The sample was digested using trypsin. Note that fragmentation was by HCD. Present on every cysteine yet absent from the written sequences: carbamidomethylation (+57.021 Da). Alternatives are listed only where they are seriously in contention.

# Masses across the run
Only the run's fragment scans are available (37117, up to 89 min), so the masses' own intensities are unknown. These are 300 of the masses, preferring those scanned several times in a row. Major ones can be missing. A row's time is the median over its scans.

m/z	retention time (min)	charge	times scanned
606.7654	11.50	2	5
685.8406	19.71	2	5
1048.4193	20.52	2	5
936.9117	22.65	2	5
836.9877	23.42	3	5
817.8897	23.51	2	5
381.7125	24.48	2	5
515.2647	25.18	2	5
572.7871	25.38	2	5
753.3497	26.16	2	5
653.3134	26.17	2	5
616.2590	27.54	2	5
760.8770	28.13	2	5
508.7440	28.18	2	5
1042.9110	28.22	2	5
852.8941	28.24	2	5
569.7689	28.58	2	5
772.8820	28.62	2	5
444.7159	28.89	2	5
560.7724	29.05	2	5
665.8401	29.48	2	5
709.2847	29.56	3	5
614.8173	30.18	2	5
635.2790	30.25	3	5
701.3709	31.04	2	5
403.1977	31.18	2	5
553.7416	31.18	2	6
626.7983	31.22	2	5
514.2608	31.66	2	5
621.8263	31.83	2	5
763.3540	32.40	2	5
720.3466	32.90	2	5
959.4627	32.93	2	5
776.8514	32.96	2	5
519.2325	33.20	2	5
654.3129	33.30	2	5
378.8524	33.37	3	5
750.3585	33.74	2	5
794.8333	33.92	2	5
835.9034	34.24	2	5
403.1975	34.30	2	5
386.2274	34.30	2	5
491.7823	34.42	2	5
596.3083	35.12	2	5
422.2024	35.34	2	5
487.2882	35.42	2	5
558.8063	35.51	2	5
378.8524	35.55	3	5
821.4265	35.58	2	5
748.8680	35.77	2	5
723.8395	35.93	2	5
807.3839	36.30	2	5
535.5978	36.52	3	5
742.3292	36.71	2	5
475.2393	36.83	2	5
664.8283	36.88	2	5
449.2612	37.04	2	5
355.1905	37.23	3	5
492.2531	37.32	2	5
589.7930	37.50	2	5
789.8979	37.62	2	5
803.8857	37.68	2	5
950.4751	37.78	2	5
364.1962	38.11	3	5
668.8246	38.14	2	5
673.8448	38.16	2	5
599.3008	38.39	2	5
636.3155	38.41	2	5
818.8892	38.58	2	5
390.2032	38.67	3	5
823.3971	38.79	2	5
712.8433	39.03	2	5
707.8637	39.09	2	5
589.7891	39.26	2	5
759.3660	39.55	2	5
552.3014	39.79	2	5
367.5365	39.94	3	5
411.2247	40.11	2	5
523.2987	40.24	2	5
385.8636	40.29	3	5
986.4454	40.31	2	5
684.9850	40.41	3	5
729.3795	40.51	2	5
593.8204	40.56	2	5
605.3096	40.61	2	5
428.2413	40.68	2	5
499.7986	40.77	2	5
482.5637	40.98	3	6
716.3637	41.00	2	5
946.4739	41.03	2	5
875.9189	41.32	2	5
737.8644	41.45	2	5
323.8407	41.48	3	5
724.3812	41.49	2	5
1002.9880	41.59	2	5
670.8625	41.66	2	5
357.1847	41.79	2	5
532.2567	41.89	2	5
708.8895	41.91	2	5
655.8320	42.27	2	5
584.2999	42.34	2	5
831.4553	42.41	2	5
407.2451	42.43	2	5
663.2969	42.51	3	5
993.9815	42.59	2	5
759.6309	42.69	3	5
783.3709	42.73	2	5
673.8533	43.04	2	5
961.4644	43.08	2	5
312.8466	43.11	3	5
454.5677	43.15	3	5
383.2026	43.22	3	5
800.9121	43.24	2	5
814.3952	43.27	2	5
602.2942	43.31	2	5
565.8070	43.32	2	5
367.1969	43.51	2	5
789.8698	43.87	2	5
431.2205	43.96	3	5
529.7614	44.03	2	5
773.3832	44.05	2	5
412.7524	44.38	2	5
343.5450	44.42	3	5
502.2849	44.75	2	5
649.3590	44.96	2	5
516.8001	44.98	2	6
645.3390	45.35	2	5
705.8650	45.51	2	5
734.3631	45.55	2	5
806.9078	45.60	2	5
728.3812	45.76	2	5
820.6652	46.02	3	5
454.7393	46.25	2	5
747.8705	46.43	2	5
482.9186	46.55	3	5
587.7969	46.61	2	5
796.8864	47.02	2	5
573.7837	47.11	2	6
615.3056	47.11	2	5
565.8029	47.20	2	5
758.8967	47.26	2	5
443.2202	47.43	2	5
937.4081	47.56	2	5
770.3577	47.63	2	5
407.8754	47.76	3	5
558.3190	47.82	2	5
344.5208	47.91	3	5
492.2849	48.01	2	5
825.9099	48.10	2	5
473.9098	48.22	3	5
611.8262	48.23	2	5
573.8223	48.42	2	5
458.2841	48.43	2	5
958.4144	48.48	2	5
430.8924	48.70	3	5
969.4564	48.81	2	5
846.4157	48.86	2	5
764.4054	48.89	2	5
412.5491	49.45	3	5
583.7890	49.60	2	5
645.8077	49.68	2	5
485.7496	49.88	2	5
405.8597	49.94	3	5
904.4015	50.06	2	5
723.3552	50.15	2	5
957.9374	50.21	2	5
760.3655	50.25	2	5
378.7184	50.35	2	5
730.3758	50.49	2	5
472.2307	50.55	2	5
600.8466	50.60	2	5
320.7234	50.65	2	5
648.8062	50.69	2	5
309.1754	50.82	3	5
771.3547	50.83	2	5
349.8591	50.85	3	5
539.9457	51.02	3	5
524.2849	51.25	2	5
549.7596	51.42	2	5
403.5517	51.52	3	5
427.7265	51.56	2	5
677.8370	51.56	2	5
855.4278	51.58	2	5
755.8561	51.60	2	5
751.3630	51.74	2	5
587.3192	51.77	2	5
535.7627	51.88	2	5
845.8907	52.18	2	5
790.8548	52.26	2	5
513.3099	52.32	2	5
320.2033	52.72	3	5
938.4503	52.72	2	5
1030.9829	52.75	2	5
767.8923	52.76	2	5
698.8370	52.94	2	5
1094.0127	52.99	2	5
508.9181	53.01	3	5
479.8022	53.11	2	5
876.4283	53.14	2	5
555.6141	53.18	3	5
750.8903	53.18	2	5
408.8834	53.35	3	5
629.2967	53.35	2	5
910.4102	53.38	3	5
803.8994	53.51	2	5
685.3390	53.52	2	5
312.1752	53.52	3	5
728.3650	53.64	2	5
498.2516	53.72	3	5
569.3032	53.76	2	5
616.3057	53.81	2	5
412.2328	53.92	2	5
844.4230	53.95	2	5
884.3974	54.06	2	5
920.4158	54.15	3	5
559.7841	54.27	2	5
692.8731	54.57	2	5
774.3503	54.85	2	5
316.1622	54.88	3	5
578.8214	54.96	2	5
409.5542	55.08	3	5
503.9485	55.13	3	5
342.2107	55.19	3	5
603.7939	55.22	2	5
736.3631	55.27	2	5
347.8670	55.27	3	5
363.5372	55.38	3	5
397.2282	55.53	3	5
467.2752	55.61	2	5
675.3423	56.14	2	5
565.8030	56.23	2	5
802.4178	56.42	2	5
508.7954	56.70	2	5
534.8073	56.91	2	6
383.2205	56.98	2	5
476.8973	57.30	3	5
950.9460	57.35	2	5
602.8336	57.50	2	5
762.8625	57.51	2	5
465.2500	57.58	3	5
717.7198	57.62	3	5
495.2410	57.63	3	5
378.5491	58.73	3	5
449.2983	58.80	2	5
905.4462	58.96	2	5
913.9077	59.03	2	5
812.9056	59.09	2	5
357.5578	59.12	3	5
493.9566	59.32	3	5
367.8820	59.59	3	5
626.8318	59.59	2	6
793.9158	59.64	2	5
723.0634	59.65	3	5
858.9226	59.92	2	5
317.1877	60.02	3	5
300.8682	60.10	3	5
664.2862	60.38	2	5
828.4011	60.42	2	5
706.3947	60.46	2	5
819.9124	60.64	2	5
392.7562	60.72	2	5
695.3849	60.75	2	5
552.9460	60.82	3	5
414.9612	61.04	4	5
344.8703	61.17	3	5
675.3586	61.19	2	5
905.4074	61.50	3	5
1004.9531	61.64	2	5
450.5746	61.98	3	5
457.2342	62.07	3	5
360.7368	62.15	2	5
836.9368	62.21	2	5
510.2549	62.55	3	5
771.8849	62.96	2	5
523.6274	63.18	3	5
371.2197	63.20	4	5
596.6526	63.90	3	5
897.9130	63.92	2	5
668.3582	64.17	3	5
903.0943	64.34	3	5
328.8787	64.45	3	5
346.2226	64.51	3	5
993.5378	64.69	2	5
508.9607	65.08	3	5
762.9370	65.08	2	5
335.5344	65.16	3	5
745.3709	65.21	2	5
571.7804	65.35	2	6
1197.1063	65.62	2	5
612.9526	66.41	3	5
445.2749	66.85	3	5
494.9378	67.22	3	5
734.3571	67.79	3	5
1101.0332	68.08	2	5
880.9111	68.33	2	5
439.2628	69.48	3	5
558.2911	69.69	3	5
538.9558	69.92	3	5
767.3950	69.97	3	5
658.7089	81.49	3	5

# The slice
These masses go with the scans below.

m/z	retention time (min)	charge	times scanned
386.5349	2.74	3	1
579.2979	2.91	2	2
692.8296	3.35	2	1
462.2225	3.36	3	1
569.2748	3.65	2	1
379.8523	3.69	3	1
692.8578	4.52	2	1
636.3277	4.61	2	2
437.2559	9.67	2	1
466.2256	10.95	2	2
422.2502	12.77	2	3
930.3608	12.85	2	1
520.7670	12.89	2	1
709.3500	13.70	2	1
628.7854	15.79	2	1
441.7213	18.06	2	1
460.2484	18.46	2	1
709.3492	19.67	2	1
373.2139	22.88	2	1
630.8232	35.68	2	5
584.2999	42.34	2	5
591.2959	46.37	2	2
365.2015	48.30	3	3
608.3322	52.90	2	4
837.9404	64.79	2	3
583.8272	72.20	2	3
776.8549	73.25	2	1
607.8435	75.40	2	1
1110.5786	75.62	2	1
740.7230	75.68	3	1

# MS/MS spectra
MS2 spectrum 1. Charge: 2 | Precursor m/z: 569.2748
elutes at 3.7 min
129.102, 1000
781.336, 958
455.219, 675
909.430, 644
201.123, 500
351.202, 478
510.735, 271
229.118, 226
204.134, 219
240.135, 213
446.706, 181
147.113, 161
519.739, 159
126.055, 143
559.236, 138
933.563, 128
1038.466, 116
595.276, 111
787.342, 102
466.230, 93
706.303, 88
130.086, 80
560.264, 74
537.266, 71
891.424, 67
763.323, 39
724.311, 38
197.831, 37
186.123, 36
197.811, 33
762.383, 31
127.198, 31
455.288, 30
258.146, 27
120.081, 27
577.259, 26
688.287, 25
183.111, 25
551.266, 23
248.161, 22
Assignments:
Imm-F 120.08
y1-H2O 129.10
y1-NH3 130.09
y1 147.11
y2-H2O 186.12
a2 201.12
y2 204.13
b2 229.12
internal-EK-H2O 240.14
internal-EK 258.15
y3 351.20
y8-NH3++ 446.71
y8++ 455.22
y4 466.23
y9-H2O++ 510.74
y9++ 519.74
prec-H2O++ 560.26
y5-H2O 577.26
y5 595.28
y6-H2O 706.30
y6 724.31
y7-H2O 763.32
y7 781.34
b7 787.34
y8-H2O 891.42
y8 909.43
y9 1038.47
Candidates, best first:
  VEKGEEDFGK, probability 99%

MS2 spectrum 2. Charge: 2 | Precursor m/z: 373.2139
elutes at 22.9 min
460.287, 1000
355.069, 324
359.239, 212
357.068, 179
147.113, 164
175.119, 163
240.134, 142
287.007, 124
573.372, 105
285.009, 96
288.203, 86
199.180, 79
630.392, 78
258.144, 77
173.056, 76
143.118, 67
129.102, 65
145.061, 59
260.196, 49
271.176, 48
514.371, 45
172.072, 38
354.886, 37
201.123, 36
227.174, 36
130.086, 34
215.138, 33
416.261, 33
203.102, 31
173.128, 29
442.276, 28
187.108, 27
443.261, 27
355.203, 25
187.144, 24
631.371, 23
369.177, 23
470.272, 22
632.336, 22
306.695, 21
Assignments:
a2 145.06
b2 173.06
y1 175.12
internal-IT-CO 187.14
internal-IT 215.14
a3 258.14
y2-NH3 271.18
y2 288.20
y6-H2O++ 306.70
y3 359.24
b4-H2O 369.18
y4-H2O 442.28
y4-NH3 443.26
y4 460.29
y5 573.37
y6 630.39
Candidates, best first:
  DGITALR, probability 50%
  DGLTAIR, probability 50%

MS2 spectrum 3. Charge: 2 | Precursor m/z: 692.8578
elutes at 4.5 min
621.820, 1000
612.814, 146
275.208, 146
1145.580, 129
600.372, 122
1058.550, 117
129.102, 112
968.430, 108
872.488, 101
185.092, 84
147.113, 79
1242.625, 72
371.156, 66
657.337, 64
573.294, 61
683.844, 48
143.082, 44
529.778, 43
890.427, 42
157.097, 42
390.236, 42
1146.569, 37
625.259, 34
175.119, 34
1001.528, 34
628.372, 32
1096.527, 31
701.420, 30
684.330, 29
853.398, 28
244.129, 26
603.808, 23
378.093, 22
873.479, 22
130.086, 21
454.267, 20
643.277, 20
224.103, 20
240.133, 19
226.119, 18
Assignments:
y1-H2O 129.10
y1-NH3 130.09
b2 143.08
y1 147.11
internal-PS-CO 157.10
internal-PS 185.09
b3 240.13
internal-DK 244.13
y2 275.21
internal-PSGE 371.16
y3 390.24
internal-PIDK 454.27
y10++ 529.78
y11++ 573.29
y5 600.37
y12-H2O++ 612.81
y12++ 621.82
y13++ 657.34
y6 701.42
y8 872.49
y9 1001.53
y10 1058.55
y11 1145.58
y12 1242.63
Candidates, best first:
  AAPSGEGNTPIDKK, probability 99%

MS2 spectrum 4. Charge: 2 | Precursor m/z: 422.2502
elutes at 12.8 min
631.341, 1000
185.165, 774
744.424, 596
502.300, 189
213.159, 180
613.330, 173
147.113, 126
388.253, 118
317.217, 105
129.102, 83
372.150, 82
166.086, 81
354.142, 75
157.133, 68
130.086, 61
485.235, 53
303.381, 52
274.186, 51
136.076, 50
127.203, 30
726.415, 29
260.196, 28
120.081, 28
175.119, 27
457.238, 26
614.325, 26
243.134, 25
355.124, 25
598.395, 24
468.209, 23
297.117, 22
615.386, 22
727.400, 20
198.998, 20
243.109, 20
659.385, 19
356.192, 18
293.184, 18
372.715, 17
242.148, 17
Assignments:
y1-H2O 129.10
y1-NH3 130.09
y1 147.11
a2 185.17
b2 213.16
internal-AGI 242.15
internal-NAG 243.11
internal-LE 243.13
y2 260.20
y3 317.22
internal-NAGI 356.19
internal-ENAG 372.15
y7++ 372.72
y4 388.25
y5 502.30
y6-H2O 613.33
y6 631.34
y7-H2O 726.42
y7-NH3 727.40
y7 744.42
Candidates, best first:
  VLENAGIK, probability 99%

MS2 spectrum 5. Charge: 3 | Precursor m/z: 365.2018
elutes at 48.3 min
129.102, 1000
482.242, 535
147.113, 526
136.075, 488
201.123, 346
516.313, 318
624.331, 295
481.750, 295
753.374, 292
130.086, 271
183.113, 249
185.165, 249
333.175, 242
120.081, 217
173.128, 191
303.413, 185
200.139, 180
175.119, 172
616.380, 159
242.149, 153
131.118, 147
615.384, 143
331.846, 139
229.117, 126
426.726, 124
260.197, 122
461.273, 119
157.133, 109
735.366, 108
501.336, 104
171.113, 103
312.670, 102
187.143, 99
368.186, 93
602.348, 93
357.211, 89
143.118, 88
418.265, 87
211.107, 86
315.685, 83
Assignments:
y1-H2O 129.10
y1-NH3 130.09
Imm-Y 136.08
y1 147.11
internal-VE-CO 201.12
internal-VE-H2O 211.11
internal-VE 229.12
b2 242.15
y5++ 312.67
y3 333.18
y6-H2O++ 368.19
y7++ 426.73
y4 461.27
y8-H2O++ 481.75
y8-NH3++ 482.24
y5 624.33
y6-H2O 735.37
y6 753.37
Candidates, best first:
  IQVEYKGEK, probability 99%

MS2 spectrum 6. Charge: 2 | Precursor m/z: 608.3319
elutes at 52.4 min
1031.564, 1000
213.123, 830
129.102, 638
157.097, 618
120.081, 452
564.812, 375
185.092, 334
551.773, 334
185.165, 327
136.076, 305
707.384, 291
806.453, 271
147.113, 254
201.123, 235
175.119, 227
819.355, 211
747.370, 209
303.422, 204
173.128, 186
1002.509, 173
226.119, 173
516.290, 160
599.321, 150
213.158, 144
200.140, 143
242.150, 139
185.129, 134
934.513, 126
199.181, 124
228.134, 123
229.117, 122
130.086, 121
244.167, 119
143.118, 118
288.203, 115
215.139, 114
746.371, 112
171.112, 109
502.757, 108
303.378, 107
Assignments:
Imm-F 120.08
a2 157.10
y1 175.12
b2 185.09
y9++ 516.29
y10++ 564.81
prec-H2O++ 599.32
y6 707.38
y7 806.45
y8 934.51
y9 1031.56
Candidates, best first:
  SPPQVSFIGQR, probability 99%

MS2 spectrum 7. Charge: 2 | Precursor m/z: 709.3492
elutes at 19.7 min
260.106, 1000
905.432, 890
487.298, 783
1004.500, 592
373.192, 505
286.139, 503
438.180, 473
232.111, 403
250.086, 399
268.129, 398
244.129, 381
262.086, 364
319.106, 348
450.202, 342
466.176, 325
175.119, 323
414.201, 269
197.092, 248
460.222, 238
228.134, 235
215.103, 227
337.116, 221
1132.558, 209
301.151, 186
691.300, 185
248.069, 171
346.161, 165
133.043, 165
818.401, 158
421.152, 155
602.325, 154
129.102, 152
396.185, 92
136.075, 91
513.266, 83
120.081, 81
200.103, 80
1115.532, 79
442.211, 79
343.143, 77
Assignments:
y1 175.12
b2-H2O 197.09
internal-AQ 200.10
b2 215.10
internal-QV 228.13
b3-H2O 268.13
b3 286.14
internal-TAQ 301.15
b4-H2O 396.19
b4 414.20
y4 487.30
b5 513.27
y5 602.33
y7 818.40
y8 905.43
y9 1004.50
y10-NH3 1115.53
y10 1132.56
Candidates, best first:
  [+42.0106]-ATAQVSTDDPSKR, probability 99%

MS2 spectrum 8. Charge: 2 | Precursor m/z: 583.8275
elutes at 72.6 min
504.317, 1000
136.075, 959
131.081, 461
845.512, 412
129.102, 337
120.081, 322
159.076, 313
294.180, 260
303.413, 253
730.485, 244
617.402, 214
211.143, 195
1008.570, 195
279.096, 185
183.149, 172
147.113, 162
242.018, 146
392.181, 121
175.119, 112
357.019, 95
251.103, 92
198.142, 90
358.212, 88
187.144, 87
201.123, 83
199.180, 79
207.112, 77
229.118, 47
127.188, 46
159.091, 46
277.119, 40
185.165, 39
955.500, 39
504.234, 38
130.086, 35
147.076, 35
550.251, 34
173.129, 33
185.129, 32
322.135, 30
Assignments:
Imm-F 120.08
y1-H2O 129.10
y1-NH3 130.09
a2 131.08
Imm-Y 136.08
y1 147.11
b2 159.08
internal-IP-CO 183.15
internal-DL-CO 201.12
internal-IP 211.14
internal-DL 229.12
internal-YD-CO 251.10
internal-YD 279.10
y2 294.18
b3 322.14
internal-PIF 358.21
internal-YDL 392.18
y4 504.32
b5 550.25
y5 617.40
y6 730.49
y7 845.51
y8 1008.57
Candidates, best first:
  SAYDLIPIFK, probability 99%

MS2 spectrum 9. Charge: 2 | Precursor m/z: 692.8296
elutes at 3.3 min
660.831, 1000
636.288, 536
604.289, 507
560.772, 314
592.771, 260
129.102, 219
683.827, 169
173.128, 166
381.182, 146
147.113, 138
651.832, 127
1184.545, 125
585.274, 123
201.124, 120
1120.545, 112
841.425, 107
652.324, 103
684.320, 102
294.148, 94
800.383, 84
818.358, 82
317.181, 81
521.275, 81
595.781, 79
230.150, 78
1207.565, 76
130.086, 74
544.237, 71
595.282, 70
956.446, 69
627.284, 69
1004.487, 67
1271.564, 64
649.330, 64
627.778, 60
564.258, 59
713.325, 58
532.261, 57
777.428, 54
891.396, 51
Assignments:
y1-H2O 129.10
y1-NH3 130.09
y1 147.11
a2 173.13
b2 201.12
a3 230.15
y2 294.15
y3-CH4SO 317.18
y3 381.18
y5-CH4SO 521.28
y10-CH4SO++ 532.26
b6 544.24
y11-CH4SO++ 560.77
y10++ 564.26
y5 585.27
y11++ 592.77
y12-CH4SO++ 604.29
y12-H2O++ 627.28
y12-NH3++ 627.78
y12++ 636.29
y6-CH4SO 649.33
prec-CH4SO++ 660.83
prec-H2O++ 683.83
prec-NH3++ 684.32
y6 713.33
y7-CH4SO 777.43
b8 800.38
y7 841.43
y8 956.45
b10 1004.49
y11-CH4SO 1120.55
y11 1184.55
y12-CH4SO 1207.57
y12 1271.56
Candidates, best first:
  ISGGNDKQGFSM[+15.9949]K, probability 99%

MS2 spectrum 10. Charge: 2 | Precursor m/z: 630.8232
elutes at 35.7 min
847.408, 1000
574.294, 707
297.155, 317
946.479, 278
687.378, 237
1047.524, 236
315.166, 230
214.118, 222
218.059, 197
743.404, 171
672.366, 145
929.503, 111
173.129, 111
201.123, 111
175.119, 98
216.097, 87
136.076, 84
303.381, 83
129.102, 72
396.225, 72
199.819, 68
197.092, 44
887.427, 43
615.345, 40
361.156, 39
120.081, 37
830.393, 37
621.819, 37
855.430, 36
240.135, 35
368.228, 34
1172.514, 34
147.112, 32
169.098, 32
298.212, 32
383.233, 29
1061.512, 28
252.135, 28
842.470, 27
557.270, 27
Assignments:
internal-PA 169.10
internal-TV-CO 173.13
y1 175.12
b2-NH3 197.09
internal-TV 201.12
b2 214.12
internal-NT 216.10
b3-H2O 297.16
b3 315.17
internal-TVC 361.16
b4-H2O 396.23
y6-NH3 557.27
y6 574.29
prec-H2O++ 621.82
y7 687.38
y8 847.41
b8 855.43
y9 946.48
y10 1047.52
Candidates, best first:
  VNTVCLPASGSR, probability 99%

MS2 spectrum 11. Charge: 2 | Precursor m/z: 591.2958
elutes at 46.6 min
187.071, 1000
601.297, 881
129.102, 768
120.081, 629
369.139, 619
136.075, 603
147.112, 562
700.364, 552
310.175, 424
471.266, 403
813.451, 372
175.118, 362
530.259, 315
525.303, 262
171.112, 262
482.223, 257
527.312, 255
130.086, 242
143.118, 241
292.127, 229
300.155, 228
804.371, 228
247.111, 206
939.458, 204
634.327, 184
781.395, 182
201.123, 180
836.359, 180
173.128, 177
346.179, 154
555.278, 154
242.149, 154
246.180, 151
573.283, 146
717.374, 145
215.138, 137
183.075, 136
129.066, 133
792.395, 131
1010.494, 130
Assignments:
internal-AG 129.07
y1-H2O 129.10
y1-NH3 130.09
Imm-Y 136.08
internal-VA-CO 143.12
y1 147.11
internal-VA 171.11
b2 183.08
internal-GE 187.07
internal-AGY 292.13
internal-GEL 300.16
y2 310.18
b4 369.14
b5 482.22
y4 530.26
y5 601.30
y6 700.36
y7 813.45
Candidates, best first:
  [-17.0265]-QAGELVAGYYK, probability 99%

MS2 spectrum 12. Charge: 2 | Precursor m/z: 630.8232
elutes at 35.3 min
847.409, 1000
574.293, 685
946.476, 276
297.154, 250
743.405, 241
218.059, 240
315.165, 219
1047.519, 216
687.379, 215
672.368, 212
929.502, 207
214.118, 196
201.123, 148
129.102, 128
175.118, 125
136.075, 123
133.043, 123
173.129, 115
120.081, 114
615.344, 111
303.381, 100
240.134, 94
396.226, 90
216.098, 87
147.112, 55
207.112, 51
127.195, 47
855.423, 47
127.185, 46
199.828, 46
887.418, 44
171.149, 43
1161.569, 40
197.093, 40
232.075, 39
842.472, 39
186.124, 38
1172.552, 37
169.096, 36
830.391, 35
Same precursor as scan 10 and at about the same time. Recurring here: scan 10's b2, b3, y1, y6, y7, y8, y9 and y10.
Assignments:
Imm-C(cam) 133.04
internal-PA 169.10
internal-TV-CO 173.13
y1 175.12
a2 186.12
b2-NH3 197.09
internal-TV 201.12
b2 214.12
internal-NT 216.10
b3-H2O 297.15
b3 315.17
b4-H2O 396.23
y6 574.29
y7 687.38
y8 847.41
y9 946.48
y10 1047.52
y11 1161.57
Candidates, best first:
  VNTVCLPASGSR, probability 99%

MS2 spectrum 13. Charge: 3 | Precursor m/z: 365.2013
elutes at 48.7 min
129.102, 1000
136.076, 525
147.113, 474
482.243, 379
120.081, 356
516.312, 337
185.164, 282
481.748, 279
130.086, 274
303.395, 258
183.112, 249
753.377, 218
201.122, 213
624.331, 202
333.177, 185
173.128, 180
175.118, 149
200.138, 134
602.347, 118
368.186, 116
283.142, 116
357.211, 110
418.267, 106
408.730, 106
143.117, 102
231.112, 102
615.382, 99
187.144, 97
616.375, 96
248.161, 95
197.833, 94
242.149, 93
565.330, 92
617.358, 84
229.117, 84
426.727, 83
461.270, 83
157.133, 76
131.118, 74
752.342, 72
Same precursor as scan 5 and at about the same time. Recurring here: scan 5's b2, y1, y3, y4, y5, y6 and y7++.
Assignments:
y1-H2O 129.10
y1-NH3 130.09
Imm-Y 136.08
y1 147.11
b2 242.15
y3 333.18
y6-H2O++ 368.19
y7++ 426.73
y4 461.27
y8-H2O++ 481.75
y8-NH3++ 482.24
y5 624.33
y6 753.38
Candidates, best first:
  IQVEYKGEK, probability 99%

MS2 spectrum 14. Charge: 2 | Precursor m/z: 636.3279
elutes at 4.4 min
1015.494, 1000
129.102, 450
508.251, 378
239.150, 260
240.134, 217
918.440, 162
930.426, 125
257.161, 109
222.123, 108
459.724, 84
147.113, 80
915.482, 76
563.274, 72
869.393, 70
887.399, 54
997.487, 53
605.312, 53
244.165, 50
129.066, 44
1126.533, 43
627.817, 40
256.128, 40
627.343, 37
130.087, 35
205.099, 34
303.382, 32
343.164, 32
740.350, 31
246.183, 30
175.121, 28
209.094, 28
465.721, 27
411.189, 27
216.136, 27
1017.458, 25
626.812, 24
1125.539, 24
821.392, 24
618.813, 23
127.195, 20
Assignments:
y1-H2O 129.10
y1-NH3 130.09
y1 147.11
b2-H2O 239.15
b2-NH3 240.13
b2 257.16
internal-PPTD 411.19
y8++ 459.72
y9++ 508.25
b10++ 563.27
y5 605.31
prec-NH3++ 627.82
y7 821.39
y8 918.44
y9-H2O 997.49
y9 1015.49
b10 1125.54
y10-NH3 1126.53
Candidates, best first:
  KQPPTDSELEK, probability 99%

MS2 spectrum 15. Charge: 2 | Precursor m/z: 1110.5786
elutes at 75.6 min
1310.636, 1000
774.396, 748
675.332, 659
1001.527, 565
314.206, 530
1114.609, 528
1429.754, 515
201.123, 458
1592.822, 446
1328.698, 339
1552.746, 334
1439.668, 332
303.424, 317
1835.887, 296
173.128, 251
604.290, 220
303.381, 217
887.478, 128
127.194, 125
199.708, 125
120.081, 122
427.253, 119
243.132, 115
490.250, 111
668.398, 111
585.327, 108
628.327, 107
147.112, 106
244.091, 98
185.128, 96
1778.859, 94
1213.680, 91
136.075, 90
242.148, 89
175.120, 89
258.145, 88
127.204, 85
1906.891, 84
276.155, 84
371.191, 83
Assignments:
Imm-Y 136.08
y1 147.11
a2 173.13
internal-LA 185.13
b2 201.12
internal-LAG 242.15
internal-GGE 244.09
y2-H2O 258.15
y2 276.16
b3 314.21
y4 490.25
y5 604.29
b7 628.33
y6 675.33
y7 774.40
y8 887.48
y9 1001.53
y10 1114.61
y11 1213.68
y12 1328.70
y13 1429.75
y14 1592.82
y16 1778.86
y17 1835.89
Candidates, best first:
  SLLAGGEYTDVLNIVANDVEK, probability 99%

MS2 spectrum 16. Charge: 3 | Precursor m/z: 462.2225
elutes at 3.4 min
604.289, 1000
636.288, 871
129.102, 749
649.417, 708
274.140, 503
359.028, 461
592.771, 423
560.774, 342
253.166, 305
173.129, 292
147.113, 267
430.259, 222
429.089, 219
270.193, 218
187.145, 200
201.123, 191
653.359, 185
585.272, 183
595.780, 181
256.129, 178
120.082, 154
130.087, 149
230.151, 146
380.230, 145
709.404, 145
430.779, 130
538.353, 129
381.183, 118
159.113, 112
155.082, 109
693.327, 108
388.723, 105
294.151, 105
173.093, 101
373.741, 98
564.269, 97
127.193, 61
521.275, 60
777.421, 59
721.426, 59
Same neutral mass as scan 9, at another charge and at about the same time. Recurring here: scan 9's b2, y1, y2, y3, y5, y10++, y11++ and y12++.
Assignments:
Imm-F 120.08
y1-H2O 129.10
y1-NH3 130.09
y1 147.11
a2 173.13
b2 201.12
a3 230.15
y2 294.15
y3 381.18
y5-CH4SO 521.28
y11-CH4SO++ 560.77
y10++ 564.27
y5 585.27
y11++ 592.77
y12-CH4SO++ 604.29
y12++ 636.29
Candidates, best first:
  ISGGNDKQGFSM[+15.9949]K, probability 99%

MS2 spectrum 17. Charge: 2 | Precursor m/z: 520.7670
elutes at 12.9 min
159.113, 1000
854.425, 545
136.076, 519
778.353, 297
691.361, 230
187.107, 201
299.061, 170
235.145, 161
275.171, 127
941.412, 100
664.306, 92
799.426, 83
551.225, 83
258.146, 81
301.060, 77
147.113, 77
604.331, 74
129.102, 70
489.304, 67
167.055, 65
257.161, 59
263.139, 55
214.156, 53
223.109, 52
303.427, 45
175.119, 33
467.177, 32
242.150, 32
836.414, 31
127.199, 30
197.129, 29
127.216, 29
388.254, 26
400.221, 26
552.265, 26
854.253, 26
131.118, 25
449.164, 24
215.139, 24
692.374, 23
Assignments:
y1-H2O 129.10
Imm-Y 136.08
y1 147.11
a2 159.11
b2 187.11
internal-TI-H2O 197.13
internal-IQ-CO 214.16
internal-TI 215.14
internal-VY-CO 235.15
internal-IQ 242.15
y2-H2O 257.16
y2-NH3 258.15
internal-VY 263.14
y2 275.17
y3 388.25
internal-YSDT 467.18
y4 489.30
y5 604.33
y6 691.36
y7-H2O 836.41
y7 854.43
Candidates, best first:
  SVYSDTIQK, probability 99%

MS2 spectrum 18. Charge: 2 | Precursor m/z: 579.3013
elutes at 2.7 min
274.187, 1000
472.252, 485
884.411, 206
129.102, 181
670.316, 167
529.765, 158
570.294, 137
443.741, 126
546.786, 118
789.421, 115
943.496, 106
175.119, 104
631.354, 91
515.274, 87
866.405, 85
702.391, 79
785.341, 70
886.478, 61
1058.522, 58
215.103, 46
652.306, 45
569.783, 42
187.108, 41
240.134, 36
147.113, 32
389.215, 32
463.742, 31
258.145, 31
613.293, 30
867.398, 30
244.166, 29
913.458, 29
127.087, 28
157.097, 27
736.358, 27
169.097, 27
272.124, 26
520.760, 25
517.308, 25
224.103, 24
Assignments:
y1 175.12
a2 187.11
b2 215.10
b3 272.12
y2 274.19
y3 389.22
y8++ 443.74
y9-NH3++ 463.74
y9++ 472.25
y4 517.31
y10-H2O++ 520.76
y10++ 529.77
prec-H2O++ 570.29
internal-PSANKD 613.29
y5 631.35
y6 702.39
y7 789.42
b9-H2O 866.41
b9 884.41
y8 886.48
y9 943.50
y10 1058.52
Candidates, best first:
  VDGPSANKDVR, probability 99%

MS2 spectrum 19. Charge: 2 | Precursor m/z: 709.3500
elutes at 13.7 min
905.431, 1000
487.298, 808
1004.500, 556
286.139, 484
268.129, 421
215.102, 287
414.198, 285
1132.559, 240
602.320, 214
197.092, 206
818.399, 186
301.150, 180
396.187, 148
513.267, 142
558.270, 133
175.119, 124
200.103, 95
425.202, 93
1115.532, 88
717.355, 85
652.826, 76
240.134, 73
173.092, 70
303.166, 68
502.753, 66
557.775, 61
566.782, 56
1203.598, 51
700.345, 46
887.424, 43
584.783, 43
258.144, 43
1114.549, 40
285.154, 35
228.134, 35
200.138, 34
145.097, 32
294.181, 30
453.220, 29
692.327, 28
Same precursor as scan 7, but 6 min earlier. The peaks in common include that scan's b5, y1, y4, y5, y7, y8, y9 and y10.
Assignments:
internal-TA-CO 145.10
internal-TA 173.09
y1 175.12
b2-H2O 197.09
internal-AQ 200.10
internal-QV-CO 200.14
b2 215.10
internal-QV 228.13
a3 258.14
b3-H2O 268.13
b3 286.14
internal-TAQ 301.15
b4-H2O 396.19
b4 414.20
y8++ 453.22
y4 487.30
y9++ 502.75
b5 513.27
y10-H2O++ 557.78
y10-NH3++ 558.27
y10++ 566.78
y5 602.32
y12++ 652.83
prec-H2O++ 700.35
y6 717.36
y7 818.40
y8-H2O 887.42
y8 905.43
y9 1004.50
y10-H2O 1114.55
y10-NH3 1115.53
y10 1132.56
y11 1203.60
Candidates, best first:
  [+42.0106]-ATAQVSTDDPSKR, probability 99%

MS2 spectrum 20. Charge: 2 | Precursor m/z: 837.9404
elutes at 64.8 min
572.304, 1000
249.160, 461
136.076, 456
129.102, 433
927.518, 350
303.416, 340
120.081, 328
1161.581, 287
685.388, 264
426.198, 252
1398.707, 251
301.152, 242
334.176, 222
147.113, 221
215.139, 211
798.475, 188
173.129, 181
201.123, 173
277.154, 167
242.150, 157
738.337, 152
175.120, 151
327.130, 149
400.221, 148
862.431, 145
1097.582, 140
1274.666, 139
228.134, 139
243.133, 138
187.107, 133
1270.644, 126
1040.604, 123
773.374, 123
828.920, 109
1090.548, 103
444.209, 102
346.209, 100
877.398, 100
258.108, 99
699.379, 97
Assignments:
y1-H2O 129.10
Imm-Y 136.08
y1 147.11
internal-IE-CO 215.14
internal-IE 243.13
a2 249.16
b2 277.15
b3 334.18
y3 346.21
internal-PEAQ 426.20
y5 572.30
y6 685.39
y7 798.48
prec-H2O++ 828.92
b8 877.40
y8 927.52
y9 1040.60
y11 1270.64
y13 1398.71
Candidates, best first:
  IYGADDIELLPEAQK, probability 90%

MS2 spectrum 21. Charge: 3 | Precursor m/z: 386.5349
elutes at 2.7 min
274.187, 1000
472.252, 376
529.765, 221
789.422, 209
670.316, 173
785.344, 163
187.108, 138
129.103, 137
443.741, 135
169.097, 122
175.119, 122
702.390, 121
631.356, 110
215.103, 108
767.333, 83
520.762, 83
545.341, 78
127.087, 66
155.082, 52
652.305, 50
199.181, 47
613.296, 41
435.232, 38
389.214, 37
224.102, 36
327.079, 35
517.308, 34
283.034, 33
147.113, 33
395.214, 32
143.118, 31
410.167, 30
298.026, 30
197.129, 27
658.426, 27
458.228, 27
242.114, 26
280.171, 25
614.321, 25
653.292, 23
The same neutral mass as scan 18, at another charge and at about the same time. Shared peaks include scan 18's y3, y4, y5, y6, y7, y8++, y9++ and y10++.
Assignments:
internal-GP-CO 127.09
internal-GP 155.08
y1 175.12
a2 187.11
b2 215.10
internal-GPS-H2O 224.10
internal-GPS 242.11
y2 274.19
y3 389.21
y7++ 395.21
y8-NH3++ 435.23
y8++ 443.74
y9++ 472.25
y4 517.31
y10-H2O++ 520.76
y10++ 529.77
internal-PSANKD 613.30
y5-NH3 614.32
y5 631.36
y6 702.39
y7 789.42
Candidates, best first:
  VDGPSANKDVR, probability 99%

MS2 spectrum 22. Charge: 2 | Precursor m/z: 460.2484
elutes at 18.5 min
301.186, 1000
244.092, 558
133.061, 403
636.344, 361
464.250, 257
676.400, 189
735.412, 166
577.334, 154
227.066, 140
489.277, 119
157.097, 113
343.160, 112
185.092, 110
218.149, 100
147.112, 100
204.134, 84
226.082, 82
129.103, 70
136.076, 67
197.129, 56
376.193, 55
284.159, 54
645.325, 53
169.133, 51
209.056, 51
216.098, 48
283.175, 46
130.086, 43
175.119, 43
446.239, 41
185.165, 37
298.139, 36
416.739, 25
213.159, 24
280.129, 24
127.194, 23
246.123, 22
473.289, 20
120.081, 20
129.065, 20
Assignments:
y1-H2O 129.10
y1-NH3 130.09
Imm-Y 136.08
y1 147.11
internal-VI-CO 185.17
y2 204.13
internal-VI 213.16
a2 216.10
b2-H2O 226.08
b2-NH3 227.07
b2 244.09
y3-H2O 283.18
y3-NH3 284.16
y3 301.19
b3 343.16
y4-H2O 446.24
y4 464.25
y5 577.33
y6 676.40
Candidates, best first:
  DQVIYPGK, probability 99%
Further peaks fit a co-eluting peptide: SPVFINSR (2+, m/z 460.25): y1 175.12, b2 185.09, y3 376.19, y4 489.28, y5 636.34, y6 735.41

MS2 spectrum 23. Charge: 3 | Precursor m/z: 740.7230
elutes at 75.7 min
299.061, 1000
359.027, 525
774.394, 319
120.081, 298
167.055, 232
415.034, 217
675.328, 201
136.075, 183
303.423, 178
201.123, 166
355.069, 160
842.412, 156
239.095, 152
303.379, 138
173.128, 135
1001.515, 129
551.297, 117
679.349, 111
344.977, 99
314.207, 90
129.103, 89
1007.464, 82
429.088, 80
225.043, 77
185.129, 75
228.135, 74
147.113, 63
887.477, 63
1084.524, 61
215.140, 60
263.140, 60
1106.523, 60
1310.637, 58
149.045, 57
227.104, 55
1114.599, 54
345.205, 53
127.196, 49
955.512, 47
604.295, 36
The same neutral mass as scan 15, in a different charge state and at about the same time. The peaks in common include that scan's b3, y1, y5, y6, y7, y8, y9 and y10.
Assignments:
y1-H2O 129.10
Imm-Y 136.08
y1 147.11
a2 173.13
b2 201.12
b3 314.21
y5 604.30
y6 675.33
y7 774.39
y8 887.48
y9 1001.52
b10 1007.46
b11 1106.52
y10 1114.60
Candidates, best first:
  SLLAGGEYTDVLNIVANDVEK, probability 90%

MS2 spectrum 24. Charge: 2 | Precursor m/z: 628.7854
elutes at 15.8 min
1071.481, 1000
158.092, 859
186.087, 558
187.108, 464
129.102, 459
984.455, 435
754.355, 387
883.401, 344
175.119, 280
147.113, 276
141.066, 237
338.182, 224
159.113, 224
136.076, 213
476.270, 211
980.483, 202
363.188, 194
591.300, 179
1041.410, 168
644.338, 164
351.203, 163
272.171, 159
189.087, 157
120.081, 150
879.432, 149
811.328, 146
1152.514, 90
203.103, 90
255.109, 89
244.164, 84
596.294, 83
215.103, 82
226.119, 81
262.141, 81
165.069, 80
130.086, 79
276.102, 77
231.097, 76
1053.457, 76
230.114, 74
Assignments:
y1-H2O 129.10
y1-NH3 130.09
Imm-Y 136.08
y1 147.11
a2 158.09
b2 186.09
internal-ST 189.09
internal-TE-CO 203.10
internal-TE 231.10
b3-H2O 255.11
y2 262.14
y3 363.19
y4 476.27
y5 591.30
y6 754.36
y7 883.40
y8 984.46
y9 1071.48
Candidates, best first:
  NASTEYDLTDK, probability 99%

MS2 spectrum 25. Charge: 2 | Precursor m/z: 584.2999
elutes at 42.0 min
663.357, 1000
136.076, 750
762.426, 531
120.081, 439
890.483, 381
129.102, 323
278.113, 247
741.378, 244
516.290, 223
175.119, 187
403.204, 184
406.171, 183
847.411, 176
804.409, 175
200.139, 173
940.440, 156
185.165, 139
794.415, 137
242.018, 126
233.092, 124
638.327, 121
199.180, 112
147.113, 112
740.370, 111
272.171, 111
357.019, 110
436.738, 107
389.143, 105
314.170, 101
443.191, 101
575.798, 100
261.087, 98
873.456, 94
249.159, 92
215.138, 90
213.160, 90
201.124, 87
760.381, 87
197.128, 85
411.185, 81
Assignments:
Imm-F 120.08
Imm-Y 136.08
y1 175.12
b2-NH3 261.09
b2 278.11
b3-NH3 389.14
y3 403.20
b3 406.17
y4 516.29
y5 663.36
y6 762.43
y7-NH3 873.46
y7 890.48
Candidates, best first:
  YNQVFINNR, probability 99%

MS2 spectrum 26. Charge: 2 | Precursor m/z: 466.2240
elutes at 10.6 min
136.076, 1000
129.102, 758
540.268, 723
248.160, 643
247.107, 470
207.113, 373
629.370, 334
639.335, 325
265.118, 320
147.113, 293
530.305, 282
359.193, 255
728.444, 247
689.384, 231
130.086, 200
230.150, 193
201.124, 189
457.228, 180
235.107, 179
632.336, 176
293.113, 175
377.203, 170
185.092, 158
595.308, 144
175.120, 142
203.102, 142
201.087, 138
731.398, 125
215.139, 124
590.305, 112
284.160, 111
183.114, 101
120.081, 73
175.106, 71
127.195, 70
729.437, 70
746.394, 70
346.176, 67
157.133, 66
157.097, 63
Assignments:
y1-H2O 129.10
y1-NH3 130.09
Imm-Y 136.08
y1 147.11
y2-H2O 230.15
y2 248.16
a2 265.12
b2 293.11
y3-H2O 359.19
y3 377.20
y4 540.27
y5 639.34
Candidates, best first:
  EYVYETK, probability 99%

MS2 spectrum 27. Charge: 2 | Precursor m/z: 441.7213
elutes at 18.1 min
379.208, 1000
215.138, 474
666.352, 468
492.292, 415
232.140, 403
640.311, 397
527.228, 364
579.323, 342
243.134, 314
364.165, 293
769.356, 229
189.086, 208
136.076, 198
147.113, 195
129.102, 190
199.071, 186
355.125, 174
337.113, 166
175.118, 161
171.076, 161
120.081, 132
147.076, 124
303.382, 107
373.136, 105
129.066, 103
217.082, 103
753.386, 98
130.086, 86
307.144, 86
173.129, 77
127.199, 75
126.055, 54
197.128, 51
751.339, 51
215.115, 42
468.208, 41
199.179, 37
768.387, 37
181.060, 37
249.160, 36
Assignments:
y1-H2O 129.10
y1-NH3 130.09
Imm-Y 136.08
y1 147.11
a2 215.14
b2 243.13
y2 307.14
y3 364.17
y4 527.23
y5 640.31
y6-H2O 751.34
y6 769.36
Candidates, best first:
  LEIYGCK, probability 90%

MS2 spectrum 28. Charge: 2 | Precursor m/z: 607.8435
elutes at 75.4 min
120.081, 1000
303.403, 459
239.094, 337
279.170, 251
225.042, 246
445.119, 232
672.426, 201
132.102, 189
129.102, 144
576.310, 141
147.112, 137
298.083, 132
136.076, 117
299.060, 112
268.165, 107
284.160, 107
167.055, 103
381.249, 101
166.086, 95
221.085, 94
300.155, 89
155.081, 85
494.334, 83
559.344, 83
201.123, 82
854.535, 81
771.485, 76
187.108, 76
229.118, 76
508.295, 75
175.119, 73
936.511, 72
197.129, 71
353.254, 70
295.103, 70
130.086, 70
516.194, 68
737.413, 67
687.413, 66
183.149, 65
Assignments:
Imm-F 120.08
y1 132.10
b2 155.08
b3 268.17
y2 279.17
a4 353.25
b4 381.25
b5 494.33
b7 737.41
b9 936.51
Candidates, best first:
  GPILLQDAQFL, probability 99%

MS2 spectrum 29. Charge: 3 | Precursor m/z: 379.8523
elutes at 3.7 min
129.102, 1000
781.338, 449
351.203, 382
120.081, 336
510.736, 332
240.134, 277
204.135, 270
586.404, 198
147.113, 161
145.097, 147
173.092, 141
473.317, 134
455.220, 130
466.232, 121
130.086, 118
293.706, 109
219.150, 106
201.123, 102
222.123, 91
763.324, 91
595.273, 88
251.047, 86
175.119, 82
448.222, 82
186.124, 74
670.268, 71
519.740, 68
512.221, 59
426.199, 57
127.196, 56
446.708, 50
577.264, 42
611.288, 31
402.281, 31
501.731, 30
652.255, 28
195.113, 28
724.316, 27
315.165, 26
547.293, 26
The same neutral mass as scan 1, at another charge and at about the same time. The peaks in common include scan 1's y2, y3, y4, y5, y6, y7, y8++ and y9++.
Assignments:
Imm-F 120.08
y1-H2O 129.10
y1-NH3 130.09
y1 147.11
y2-H2O 186.12
a2 201.12
y2 204.14
internal-EKG 315.17
y3 351.20
y8-NH3++ 446.71
y4-H2O 448.22
y8++ 455.22
y4 466.23
y9-H2O++ 510.74
y9++ 519.74
y5-H2O 577.26
y5 595.27
y6 724.32
y7-H2O 763.32
y7 781.34
Candidates, best first:
  VEKGEEDFGK, probability 99%

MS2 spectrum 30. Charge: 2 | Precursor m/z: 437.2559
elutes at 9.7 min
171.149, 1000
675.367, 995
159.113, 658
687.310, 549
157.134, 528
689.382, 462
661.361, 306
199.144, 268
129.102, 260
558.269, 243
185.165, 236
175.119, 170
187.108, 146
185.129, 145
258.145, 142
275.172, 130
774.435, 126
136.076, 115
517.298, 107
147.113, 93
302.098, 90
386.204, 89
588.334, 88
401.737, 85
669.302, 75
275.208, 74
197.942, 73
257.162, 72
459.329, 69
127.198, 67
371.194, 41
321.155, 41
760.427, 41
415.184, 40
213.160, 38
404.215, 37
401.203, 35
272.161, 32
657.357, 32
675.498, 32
Assignments:
y1-H2O 129.10
y1 147.11
a2 171.15
b2 199.14
y2-H2O 257.16
y2-NH3 258.15
internal-SAL 272.16
y2 275.17
internal-LEQ 371.19
y3-H2O 386.20
internal-SALE 401.20
y3 404.22
y4 517.30
y5 588.33
y6-H2O 657.36
y6 675.37
y7 774.44
Candidates, best first:
  VVSALEQK, probability 99%

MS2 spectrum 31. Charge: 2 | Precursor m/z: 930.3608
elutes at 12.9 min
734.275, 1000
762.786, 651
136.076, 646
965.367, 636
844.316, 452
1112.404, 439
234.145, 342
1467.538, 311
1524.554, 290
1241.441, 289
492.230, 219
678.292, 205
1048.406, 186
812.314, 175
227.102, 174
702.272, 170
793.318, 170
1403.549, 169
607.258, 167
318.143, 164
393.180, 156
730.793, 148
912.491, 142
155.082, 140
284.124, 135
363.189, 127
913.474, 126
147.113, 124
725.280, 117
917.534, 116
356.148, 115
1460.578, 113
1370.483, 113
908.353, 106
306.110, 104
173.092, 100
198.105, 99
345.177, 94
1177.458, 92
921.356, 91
Assignments:
Imm-Y 136.08
y1 147.11
b2-H2O 155.08
b2 173.09
internal-PE 227.10
y2 234.15
internal-GPE 284.12
b3-H2O 318.14
y3-H2O 345.18
internal-PEE 356.15
y3 363.19
b4 393.18
y4 492.23
y5 607.26
y6 678.29
y13-CH4SO++ 702.27
y13-H2O++ 725.28
y13++ 734.28
y14++ 762.79
y7 793.32
y15-CH4SO++ 812.31
y15++ 844.32
y8 908.35
prec-H2O++ 921.36
y9 965.37
y10-CH4SO 1048.41
y10 1112.40
y11 1241.44
y12 1370.48
y13-CH4SO 1403.55
y13 1467.54
y14 1524.55
Candidates, best first:
  ATYGPEEM[+15.9949]GDDADEESK, probability 99%

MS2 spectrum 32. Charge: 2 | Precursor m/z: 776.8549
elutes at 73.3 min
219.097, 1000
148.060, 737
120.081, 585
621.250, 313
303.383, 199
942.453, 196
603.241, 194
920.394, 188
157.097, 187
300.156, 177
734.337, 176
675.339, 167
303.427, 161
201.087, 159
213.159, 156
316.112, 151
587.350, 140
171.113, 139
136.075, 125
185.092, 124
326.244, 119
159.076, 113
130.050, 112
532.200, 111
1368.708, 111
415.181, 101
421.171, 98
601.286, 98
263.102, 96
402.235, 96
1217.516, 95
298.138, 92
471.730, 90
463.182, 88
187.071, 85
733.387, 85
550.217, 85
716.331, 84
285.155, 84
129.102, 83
Assignments:
Imm-F 120.08
y1-H2O 130.05
y1 148.06
b2 159.08
internal-IG 171.11
internal-GE 187.07
y2-H2O 201.09
y2 219.10
internal-FD 263.10
y3-H2O 300.16
internal-DEA 316.11
internal-GELD 415.18
b4 421.17
internal-AFDE 463.18
b5-H2O 532.20
b5 550.22
b6-H2O 603.24
b6 621.25
b7 734.34
b9 920.39
Candidates, best first:
  SAFDEAIGELDSVAE, probability 99%

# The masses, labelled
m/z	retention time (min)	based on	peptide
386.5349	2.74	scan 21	VDGPSANKDVR
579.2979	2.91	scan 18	VDGPSANKDVR
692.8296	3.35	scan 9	ISGGNDKQGFSM[+15.9949]K
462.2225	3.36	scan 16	ISGGNDKQGFSM[+15.9949]K
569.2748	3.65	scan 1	VEKGEEDFGK
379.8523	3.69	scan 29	VEKGEEDFGK
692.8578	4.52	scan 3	AAPSGEGNTPIDKK
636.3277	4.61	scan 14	KQPPTDSELEK
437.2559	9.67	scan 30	VVSALEQK
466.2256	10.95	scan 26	EYVYETK
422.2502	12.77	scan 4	VLENAGIK
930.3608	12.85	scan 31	ATYGPEEM[+15.9949]GDDADEESK
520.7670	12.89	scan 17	SVYSDTIQK
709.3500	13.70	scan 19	[+42.0106]-ATAQVSTDDPSKR
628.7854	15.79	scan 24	NASTEYDLTDK
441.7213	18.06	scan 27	LEIYGCK
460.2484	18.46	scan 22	DQVIYPGK
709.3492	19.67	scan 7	[+42.0106]-ATAQVSTDDPSKR
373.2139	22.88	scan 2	DGITALR (I or L uncertain)
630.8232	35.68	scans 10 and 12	VNTVCLPASGSR
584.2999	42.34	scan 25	YNQVFINNR
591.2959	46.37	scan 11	[-17.0265]-QAGELVAGYYK
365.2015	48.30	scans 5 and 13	IQVEYKGEK
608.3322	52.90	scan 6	SPPQVSFIGQR
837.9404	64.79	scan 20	IYGADDIELLPEAQK
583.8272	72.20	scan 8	SAYDLIPIFK
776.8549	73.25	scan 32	SAFDEAIGELDSVAE
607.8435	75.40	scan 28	GPILLQDAQFL
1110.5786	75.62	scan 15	SLLAGGEYTDVLNIVANDVEK
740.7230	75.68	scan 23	SLLAGGEYTDVLNIVANDVEK